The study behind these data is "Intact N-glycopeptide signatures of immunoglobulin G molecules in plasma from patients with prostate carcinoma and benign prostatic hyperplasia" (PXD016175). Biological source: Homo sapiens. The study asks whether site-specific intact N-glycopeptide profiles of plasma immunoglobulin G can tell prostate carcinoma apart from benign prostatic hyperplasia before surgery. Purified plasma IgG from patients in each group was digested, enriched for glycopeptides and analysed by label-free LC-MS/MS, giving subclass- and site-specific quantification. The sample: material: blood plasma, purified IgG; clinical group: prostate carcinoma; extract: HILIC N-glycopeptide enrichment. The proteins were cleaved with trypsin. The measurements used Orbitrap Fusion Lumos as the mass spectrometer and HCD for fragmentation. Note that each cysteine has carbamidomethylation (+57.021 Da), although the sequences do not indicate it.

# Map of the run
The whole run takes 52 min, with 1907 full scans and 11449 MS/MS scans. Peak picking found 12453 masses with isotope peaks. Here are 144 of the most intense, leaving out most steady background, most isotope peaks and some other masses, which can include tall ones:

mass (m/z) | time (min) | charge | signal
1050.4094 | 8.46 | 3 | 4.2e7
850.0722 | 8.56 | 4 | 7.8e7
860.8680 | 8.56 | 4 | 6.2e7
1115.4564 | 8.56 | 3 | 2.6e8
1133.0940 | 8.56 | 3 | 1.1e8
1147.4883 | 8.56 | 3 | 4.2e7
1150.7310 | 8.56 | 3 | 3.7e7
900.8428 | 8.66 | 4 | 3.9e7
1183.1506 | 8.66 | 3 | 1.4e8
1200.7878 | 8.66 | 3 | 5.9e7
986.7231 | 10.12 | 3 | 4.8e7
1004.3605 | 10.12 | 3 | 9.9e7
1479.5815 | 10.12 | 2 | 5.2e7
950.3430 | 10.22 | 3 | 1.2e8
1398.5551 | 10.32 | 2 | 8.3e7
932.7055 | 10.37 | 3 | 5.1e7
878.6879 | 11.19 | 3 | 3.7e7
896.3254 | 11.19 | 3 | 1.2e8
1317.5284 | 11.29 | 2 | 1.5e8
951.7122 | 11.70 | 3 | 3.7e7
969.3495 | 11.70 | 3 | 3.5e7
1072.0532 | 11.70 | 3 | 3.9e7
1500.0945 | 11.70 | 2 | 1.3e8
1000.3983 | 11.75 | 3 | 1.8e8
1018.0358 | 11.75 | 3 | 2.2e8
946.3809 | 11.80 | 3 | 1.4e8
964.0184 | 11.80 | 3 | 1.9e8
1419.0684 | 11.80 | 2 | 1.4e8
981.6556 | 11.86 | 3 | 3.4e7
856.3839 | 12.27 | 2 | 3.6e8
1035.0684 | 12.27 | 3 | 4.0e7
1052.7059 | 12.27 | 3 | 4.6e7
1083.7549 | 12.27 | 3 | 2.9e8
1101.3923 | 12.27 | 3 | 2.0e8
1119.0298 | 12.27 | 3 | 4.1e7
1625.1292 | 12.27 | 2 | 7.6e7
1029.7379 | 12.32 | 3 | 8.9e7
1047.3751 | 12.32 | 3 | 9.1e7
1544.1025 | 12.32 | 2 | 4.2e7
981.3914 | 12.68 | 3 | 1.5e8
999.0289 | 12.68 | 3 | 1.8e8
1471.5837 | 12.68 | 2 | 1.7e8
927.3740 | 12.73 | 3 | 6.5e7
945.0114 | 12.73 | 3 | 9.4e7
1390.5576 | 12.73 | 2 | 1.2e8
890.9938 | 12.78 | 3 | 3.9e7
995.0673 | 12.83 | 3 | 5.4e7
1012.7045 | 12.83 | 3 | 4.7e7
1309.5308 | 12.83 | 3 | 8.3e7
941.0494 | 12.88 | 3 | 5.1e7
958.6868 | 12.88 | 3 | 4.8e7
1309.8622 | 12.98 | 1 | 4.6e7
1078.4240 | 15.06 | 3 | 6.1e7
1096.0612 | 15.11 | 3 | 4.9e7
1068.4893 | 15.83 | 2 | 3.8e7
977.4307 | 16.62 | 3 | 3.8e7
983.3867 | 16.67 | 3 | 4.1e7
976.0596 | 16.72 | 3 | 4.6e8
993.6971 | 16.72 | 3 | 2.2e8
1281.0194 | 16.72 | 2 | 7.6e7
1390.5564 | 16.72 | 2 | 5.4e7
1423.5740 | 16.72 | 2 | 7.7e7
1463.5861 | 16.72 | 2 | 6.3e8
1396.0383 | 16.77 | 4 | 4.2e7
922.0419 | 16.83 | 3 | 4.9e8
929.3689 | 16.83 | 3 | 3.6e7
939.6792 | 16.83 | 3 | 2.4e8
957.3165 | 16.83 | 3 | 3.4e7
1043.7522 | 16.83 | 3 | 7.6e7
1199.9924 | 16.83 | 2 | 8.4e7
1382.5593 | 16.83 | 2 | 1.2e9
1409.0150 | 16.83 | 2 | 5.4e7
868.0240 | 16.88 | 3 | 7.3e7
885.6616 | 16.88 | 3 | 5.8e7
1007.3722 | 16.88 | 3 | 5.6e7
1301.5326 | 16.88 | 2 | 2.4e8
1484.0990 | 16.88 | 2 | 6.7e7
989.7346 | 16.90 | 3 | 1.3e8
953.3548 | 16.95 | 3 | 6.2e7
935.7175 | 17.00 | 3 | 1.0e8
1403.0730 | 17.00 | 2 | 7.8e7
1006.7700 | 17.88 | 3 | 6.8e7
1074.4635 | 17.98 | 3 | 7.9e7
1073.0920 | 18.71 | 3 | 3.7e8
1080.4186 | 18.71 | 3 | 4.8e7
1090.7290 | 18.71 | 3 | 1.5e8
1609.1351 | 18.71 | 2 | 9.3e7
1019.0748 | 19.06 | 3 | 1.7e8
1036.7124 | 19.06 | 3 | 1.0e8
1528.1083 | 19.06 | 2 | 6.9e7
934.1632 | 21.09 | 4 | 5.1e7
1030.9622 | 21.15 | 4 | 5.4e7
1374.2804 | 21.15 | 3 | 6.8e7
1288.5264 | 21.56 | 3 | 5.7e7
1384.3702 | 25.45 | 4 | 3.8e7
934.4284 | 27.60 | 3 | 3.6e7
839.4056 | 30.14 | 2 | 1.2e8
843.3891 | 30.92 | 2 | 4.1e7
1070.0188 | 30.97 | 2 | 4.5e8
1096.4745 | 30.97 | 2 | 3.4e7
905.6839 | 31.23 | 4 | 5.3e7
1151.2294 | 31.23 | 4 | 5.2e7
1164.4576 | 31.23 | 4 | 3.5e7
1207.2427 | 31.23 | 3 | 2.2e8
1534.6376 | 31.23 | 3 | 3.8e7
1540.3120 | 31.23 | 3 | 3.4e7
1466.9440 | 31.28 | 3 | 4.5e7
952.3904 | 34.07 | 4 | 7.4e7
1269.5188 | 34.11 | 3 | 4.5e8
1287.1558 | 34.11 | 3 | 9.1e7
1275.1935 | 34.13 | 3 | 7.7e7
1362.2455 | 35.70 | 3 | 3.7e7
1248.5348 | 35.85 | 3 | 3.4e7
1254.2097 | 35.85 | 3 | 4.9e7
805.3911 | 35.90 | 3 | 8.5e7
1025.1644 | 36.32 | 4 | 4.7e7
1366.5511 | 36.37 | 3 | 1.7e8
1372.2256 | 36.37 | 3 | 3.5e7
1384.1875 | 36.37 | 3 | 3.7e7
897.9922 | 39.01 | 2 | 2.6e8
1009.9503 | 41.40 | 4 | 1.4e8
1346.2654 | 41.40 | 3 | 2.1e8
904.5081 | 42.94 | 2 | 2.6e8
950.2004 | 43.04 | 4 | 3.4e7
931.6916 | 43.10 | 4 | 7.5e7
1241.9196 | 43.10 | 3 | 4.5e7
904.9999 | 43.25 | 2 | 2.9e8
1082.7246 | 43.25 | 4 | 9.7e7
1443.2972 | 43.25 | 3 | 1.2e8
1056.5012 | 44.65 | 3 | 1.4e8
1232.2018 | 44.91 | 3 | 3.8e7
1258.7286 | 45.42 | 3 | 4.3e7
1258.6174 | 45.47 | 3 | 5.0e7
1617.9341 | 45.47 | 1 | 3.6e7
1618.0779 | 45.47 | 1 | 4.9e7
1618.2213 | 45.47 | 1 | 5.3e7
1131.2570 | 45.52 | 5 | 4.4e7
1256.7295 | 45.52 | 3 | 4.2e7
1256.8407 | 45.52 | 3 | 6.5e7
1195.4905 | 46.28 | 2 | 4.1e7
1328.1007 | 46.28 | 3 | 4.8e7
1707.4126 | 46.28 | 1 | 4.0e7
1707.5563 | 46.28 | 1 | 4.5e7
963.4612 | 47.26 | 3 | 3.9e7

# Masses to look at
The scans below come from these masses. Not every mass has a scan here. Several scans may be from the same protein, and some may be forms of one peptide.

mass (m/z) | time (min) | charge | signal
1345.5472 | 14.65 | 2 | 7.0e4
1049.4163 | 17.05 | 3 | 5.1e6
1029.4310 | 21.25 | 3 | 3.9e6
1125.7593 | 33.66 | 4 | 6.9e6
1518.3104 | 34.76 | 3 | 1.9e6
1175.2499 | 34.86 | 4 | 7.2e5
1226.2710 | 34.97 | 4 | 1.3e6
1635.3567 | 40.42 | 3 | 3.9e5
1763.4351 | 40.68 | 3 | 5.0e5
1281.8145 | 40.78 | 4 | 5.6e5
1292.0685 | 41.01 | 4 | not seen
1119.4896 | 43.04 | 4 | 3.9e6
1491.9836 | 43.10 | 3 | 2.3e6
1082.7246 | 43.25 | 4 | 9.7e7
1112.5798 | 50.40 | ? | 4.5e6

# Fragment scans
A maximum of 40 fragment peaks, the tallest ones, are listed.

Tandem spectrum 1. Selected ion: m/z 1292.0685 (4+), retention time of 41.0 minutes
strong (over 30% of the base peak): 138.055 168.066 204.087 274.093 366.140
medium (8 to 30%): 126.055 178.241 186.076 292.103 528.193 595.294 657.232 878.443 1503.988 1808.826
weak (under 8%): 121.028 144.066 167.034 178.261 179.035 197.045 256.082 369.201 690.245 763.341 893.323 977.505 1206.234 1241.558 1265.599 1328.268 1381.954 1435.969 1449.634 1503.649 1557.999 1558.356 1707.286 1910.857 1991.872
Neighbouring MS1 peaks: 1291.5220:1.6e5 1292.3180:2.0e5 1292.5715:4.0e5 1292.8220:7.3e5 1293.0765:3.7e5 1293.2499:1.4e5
Sequence: unassigned

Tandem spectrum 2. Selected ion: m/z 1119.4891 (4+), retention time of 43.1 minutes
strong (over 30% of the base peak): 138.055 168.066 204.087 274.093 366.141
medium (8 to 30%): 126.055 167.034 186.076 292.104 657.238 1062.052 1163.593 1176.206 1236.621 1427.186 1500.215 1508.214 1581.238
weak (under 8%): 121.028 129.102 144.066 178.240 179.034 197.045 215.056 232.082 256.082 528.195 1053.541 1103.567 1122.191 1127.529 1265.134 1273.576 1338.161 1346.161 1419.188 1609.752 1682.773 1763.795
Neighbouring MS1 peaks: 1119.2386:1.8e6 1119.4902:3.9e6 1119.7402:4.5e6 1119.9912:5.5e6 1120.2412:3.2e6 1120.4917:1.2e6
Sequence: none found

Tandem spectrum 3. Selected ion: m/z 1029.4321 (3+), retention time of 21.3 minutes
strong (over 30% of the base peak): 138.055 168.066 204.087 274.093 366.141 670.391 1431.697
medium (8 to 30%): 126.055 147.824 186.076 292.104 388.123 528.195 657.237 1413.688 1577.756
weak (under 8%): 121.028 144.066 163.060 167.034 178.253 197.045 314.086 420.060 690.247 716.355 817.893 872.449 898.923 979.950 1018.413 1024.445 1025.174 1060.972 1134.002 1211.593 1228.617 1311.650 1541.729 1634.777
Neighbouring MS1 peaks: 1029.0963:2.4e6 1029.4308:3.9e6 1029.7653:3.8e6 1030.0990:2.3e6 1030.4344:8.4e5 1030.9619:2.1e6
Sequence: EN[Glycan:HexNAc3Hex5Fuc1NeuAc1]ISDPTSPLR at M+1 [90%]
Protein: Immunoglobulin J chain (JCHAIN, P01591)
Ions assigned: 138.055 is HexNAc fragment oxonium, 144.066 is HexNAc fragment oxonium, 168.066 is HexNAc-2H2O oxonium, 186.076 is HexNAc-H2O oxonium, 204.087 is HexNAc oxonium, 274.093 is NeuAc-H2O oxonium, 292.104 is NeuAc oxonium, 366.141 is HexHexNAc oxonium, 528.195 is Hex2HexNAc oxonium, 657.237 is HexHexNAcNeuAc oxonium, 670.391 is y6, 716.355 is Y1 2+, 817.893 is Y2 2+, 872.449 is y8, 898.923 is Y3 2+, 979.950 is Y4 2+, 1060.972 is Y5 2+, 1228.617 is Y0, 1431.697 is Y1, 1577.756 is Y1+Fuc, 1634.777 is Y2

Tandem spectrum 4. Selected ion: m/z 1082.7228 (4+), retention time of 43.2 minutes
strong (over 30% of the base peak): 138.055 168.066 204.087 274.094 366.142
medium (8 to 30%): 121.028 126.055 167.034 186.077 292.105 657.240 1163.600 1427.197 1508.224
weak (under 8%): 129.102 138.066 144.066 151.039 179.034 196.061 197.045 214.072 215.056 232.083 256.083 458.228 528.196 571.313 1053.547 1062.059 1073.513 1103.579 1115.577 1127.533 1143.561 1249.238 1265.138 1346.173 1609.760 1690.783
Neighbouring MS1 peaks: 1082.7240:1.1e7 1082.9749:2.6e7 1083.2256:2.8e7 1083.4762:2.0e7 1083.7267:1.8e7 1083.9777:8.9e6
Sequence: no reliable match

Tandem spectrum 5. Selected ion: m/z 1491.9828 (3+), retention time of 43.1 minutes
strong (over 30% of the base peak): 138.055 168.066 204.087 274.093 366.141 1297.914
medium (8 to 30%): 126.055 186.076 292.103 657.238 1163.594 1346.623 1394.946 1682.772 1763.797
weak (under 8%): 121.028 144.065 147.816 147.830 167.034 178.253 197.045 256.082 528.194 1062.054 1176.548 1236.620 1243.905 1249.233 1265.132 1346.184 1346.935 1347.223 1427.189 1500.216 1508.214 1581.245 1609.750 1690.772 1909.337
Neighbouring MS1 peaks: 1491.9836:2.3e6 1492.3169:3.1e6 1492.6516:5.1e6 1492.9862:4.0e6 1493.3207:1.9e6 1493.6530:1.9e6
Sequence: no reliable match

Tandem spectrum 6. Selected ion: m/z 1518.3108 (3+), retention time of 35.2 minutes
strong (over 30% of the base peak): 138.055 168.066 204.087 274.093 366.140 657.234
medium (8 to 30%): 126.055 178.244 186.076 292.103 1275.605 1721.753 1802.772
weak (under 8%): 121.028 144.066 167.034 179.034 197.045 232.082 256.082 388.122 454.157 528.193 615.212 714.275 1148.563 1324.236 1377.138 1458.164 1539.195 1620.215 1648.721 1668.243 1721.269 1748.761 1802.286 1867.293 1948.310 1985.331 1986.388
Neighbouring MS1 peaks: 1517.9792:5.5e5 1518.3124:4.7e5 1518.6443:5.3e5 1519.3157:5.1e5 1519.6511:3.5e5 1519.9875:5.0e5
Sequence: not identified

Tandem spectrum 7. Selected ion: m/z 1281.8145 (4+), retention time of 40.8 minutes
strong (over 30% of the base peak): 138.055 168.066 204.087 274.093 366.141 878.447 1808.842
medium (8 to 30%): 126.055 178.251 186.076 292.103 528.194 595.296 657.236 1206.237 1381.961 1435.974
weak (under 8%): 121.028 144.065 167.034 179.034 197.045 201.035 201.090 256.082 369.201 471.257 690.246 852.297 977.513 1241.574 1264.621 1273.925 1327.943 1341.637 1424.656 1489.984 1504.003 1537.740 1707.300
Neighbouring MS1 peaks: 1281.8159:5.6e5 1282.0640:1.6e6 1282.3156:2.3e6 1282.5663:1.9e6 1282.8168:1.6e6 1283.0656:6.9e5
Sequence: SLGNVNFTVSAEALESQELCGTEVPSVPEHGR, glycosylated (about 1711 Da of glycan, composition uncertain) [90%]
Protein: Alpha-2-macroglobulin (A2M, P01023)
Ions assigned: 138.055 is HexNAc fragment oxonium, 144.065 is HexNAc fragment oxonium, 168.066 is HexNAc-2H2O oxonium, 186.076 is HexNAc-H2O oxonium, 204.087 is HexNAc oxonium, 274.093 is NeuAc-H2O oxonium, 292.103 is NeuAc oxonium, 366.141 is HexHexNAc oxonium, 369.201 is y3, 471.257 is b5, 528.194 is Hex2HexNAc oxonium, 595.296 is y5, 657.236 is HexHexNAcNeuAc oxonium, 878.447 is y8, 977.513 is y9, 1206.237 is Y1 3+, 1241.574 is y23 2+, 1264.621 is y12, 1273.925 is Y2 3+, 1327.943 is Y3 3+, 1341.637 is y25 2+, 1381.961 is Y4 3+, 1424.656 is y13, 1435.974 is Y5 3+, 1537.740 is y14, 1707.300 is Y0 2+, 1808.842 is Y1 2+

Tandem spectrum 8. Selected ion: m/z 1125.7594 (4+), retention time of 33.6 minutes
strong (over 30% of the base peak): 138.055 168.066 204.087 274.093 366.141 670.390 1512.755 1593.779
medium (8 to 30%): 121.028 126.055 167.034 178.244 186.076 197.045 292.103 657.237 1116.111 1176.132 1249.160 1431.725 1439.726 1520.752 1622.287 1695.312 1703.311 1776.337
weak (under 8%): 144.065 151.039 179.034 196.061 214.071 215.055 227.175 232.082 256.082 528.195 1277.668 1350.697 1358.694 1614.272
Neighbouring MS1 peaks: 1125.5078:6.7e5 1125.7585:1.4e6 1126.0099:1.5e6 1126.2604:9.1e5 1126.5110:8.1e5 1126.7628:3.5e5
Sequence: no confident match

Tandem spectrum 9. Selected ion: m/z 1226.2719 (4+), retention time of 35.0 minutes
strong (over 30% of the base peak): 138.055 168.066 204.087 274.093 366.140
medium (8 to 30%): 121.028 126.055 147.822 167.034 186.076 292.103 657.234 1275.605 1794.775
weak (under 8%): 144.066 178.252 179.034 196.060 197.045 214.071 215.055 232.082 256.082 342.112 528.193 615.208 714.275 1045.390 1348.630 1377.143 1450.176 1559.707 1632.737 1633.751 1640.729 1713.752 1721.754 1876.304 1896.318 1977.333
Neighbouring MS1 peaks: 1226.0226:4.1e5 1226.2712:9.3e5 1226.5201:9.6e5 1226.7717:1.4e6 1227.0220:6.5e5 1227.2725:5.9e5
Sequence: none found

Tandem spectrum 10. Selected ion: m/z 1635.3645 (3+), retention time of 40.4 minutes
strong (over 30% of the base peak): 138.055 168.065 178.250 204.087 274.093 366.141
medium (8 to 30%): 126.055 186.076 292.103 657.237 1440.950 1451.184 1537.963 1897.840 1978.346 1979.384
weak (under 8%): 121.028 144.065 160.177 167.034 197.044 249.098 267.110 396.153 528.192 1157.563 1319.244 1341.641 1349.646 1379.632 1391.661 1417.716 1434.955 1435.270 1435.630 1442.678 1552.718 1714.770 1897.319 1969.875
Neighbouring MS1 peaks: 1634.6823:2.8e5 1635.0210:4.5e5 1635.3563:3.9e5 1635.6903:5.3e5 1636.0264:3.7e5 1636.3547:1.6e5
Sequence: unidentified

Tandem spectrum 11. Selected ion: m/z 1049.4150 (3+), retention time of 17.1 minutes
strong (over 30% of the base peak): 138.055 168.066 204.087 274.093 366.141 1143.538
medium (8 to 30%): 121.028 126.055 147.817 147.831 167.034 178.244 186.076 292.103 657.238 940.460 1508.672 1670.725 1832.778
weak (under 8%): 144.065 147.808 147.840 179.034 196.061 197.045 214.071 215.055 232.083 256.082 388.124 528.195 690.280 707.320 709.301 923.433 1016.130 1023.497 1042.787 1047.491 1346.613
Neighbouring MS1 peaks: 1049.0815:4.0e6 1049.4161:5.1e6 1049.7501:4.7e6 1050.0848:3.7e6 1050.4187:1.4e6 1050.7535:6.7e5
Sequence: no peptide assigned

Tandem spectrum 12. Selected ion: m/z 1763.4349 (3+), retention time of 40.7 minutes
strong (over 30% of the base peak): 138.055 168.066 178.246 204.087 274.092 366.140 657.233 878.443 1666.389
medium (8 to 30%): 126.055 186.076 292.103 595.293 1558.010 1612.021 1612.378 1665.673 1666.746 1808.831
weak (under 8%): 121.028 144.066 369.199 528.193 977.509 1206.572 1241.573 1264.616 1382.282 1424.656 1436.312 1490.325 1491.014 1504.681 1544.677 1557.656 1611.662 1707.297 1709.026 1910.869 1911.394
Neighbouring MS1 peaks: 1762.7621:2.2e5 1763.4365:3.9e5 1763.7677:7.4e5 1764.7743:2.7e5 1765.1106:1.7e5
Sequence: SLGNVN[Glycan:HexNAc3Hex6NeuAc1]FTVSAEALESQELCGTEVPSVPEHGR at M+2 [90%]
Protein: Alpha-2-macroglobulin (A2M, P01023)
Ions assigned: 138.055 is HexNAc fragment oxonium, 144.066 is HexNAc fragment oxonium, 168.066 is HexNAc-2H2O oxonium, 186.076 is HexNAc-H2O oxonium, 204.087 is HexNAc oxonium, 274.092 is NeuAc-H2O oxonium, 292.103 is NeuAc oxonium, 366.140 is HexHexNAc oxonium, 369.199 is y3, 528.193 is Hex2HexNAc oxonium, 595.293 is y5, 657.233 is HexHexNAcNeuAc oxonium, 878.443 is y8, 977.509 is y9, 1241.573 is y23 2+, 1264.616 is y12, 1424.656 is y13, 1707.297 is Y0 2+, 1808.831 is Y1 2+

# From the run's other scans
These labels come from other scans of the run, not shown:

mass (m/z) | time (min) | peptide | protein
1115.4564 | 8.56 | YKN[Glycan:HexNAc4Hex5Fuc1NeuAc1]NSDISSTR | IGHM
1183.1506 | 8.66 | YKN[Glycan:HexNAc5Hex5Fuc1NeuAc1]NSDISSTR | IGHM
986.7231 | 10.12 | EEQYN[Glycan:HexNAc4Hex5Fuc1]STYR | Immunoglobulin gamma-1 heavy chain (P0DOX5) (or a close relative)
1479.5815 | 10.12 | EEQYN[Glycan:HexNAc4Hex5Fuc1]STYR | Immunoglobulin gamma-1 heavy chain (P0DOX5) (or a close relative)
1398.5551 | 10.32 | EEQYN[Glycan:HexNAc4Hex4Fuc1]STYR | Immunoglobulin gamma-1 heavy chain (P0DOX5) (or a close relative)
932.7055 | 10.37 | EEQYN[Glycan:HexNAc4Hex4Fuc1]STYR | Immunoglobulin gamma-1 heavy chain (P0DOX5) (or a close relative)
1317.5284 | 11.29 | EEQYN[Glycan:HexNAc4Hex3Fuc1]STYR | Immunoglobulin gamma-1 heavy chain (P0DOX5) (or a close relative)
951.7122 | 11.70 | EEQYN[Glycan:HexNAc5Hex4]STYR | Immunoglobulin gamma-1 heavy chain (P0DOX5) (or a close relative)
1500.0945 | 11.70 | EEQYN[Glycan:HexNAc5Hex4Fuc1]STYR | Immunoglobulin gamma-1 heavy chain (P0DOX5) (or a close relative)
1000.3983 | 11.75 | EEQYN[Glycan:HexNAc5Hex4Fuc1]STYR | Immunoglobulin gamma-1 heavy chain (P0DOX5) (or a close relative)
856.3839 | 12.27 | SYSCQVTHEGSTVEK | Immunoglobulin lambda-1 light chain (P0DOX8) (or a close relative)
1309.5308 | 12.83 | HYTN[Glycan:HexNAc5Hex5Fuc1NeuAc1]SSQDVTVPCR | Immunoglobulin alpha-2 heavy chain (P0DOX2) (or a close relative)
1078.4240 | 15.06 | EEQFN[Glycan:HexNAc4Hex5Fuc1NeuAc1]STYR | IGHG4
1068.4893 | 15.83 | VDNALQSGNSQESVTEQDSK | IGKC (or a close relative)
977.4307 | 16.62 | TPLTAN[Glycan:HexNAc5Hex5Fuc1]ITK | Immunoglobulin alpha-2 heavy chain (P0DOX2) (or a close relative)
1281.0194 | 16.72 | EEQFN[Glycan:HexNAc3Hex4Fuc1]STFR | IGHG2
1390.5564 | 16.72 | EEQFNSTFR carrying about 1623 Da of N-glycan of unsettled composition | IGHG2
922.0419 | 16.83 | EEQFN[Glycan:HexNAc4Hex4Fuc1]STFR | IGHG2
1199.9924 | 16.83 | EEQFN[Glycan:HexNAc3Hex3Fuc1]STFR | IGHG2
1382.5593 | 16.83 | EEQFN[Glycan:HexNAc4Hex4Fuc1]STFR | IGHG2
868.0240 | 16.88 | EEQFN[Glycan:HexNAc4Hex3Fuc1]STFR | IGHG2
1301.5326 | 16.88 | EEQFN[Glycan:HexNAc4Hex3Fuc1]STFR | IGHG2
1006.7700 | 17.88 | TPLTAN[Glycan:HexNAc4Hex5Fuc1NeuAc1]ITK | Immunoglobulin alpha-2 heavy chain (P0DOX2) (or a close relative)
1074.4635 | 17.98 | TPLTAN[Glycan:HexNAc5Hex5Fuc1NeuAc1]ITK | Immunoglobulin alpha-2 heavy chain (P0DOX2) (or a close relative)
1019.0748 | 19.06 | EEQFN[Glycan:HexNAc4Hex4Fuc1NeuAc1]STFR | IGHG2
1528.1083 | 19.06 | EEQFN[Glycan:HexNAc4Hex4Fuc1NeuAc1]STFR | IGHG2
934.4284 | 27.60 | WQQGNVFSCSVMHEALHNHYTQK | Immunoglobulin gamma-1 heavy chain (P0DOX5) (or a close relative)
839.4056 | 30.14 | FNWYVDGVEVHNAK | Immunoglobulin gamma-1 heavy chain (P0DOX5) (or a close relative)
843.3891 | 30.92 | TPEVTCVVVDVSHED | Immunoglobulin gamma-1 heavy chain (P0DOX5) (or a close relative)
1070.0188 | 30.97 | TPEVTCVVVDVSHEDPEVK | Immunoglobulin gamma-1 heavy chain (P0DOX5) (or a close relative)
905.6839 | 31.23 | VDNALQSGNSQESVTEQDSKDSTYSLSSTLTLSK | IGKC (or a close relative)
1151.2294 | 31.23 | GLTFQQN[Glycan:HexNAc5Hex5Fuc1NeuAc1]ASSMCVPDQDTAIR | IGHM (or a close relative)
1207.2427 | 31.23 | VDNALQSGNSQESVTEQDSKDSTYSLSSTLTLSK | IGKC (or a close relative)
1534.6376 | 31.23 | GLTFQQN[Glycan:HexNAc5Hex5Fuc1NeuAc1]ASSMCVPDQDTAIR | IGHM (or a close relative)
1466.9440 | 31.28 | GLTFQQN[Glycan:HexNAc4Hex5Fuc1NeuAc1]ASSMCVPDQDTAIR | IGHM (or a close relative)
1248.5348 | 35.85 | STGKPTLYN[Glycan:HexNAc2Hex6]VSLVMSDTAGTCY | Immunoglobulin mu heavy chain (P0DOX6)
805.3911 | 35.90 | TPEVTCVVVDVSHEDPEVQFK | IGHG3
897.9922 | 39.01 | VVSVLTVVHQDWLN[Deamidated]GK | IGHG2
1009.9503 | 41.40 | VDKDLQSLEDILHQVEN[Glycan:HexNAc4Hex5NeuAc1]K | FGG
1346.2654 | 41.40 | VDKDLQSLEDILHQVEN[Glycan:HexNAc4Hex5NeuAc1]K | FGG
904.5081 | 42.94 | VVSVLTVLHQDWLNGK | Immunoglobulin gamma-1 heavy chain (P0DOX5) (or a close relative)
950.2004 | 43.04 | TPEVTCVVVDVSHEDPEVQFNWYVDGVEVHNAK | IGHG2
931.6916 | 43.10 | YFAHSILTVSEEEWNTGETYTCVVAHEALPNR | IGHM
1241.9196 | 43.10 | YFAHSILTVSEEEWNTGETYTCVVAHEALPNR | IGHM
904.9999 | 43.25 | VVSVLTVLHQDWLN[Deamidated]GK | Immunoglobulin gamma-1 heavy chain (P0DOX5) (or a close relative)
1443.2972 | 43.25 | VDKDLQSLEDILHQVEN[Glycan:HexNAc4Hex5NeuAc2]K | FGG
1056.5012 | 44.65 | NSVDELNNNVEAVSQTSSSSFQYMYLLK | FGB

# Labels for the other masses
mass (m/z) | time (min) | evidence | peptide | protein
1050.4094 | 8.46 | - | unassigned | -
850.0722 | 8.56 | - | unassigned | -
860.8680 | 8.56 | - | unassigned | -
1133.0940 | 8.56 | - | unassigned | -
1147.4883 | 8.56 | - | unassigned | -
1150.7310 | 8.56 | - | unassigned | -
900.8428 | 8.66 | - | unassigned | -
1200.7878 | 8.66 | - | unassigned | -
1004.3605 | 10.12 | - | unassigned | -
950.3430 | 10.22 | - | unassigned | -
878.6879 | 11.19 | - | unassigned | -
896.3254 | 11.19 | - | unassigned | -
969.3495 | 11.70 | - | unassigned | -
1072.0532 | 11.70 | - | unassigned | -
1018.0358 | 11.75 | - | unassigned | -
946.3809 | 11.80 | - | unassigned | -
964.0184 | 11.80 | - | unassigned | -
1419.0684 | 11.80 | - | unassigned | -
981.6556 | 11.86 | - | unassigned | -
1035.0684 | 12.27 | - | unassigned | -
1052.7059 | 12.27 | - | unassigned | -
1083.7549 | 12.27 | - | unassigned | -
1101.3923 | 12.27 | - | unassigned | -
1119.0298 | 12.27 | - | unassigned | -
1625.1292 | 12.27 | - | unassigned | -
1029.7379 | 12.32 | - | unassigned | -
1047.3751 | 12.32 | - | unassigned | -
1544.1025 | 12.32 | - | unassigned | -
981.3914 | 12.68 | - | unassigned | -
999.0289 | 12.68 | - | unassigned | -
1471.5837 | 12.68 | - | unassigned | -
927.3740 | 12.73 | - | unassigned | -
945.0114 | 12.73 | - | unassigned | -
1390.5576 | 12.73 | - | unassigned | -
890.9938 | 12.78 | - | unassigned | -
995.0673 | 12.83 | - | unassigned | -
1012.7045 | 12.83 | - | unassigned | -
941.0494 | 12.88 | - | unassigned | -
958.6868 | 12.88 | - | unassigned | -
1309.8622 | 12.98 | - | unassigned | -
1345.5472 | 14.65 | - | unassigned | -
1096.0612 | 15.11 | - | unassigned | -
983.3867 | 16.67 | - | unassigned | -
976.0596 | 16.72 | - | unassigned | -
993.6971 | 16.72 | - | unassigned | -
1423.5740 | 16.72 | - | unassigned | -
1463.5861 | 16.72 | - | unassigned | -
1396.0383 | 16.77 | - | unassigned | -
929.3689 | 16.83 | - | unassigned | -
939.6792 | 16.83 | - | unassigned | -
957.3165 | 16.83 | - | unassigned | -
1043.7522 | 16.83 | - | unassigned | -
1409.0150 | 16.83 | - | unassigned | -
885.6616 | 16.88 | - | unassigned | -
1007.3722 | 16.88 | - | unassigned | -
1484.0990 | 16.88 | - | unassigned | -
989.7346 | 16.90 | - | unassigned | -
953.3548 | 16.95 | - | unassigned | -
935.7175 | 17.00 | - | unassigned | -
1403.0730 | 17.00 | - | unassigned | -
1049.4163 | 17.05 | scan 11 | unassigned | -
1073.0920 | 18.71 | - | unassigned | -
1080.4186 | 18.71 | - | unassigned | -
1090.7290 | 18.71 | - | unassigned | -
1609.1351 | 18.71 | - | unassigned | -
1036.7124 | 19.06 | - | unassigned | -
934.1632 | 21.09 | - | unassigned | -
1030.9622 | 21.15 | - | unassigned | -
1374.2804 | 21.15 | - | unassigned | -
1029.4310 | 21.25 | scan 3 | EN[Glycan:HexNAc3Hex5Fuc1NeuAc1]ISDPTSPLR at M+1 | JCHAIN
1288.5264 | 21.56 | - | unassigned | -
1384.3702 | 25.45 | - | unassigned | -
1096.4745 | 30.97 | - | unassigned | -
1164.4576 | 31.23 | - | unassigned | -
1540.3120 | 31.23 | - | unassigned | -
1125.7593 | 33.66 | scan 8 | unassigned | -
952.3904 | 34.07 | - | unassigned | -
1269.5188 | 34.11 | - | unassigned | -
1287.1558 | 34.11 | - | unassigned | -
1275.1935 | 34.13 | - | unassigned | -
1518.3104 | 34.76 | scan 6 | unassigned | -
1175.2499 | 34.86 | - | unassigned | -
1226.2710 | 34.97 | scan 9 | unassigned | -
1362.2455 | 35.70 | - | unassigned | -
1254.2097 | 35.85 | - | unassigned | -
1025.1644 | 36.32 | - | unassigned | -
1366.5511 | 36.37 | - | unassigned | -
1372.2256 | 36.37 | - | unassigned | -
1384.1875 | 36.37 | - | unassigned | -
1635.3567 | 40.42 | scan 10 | unassigned | -
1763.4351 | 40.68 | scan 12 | SLGNVN[Glycan:HexNAc3Hex6NeuAc1]FTVSAEALESQELCGTEVPSVPEHGR at M+2 | A2M
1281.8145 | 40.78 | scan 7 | SLGNVNFTVSAEALESQELCGTEVPSVPEHGR with an N-glycan of about 1711 Da, composition not settled | A2M
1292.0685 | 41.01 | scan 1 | unassigned | -
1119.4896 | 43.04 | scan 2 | unassigned | -
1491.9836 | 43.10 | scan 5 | unassigned | -
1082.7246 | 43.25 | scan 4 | unassigned | -
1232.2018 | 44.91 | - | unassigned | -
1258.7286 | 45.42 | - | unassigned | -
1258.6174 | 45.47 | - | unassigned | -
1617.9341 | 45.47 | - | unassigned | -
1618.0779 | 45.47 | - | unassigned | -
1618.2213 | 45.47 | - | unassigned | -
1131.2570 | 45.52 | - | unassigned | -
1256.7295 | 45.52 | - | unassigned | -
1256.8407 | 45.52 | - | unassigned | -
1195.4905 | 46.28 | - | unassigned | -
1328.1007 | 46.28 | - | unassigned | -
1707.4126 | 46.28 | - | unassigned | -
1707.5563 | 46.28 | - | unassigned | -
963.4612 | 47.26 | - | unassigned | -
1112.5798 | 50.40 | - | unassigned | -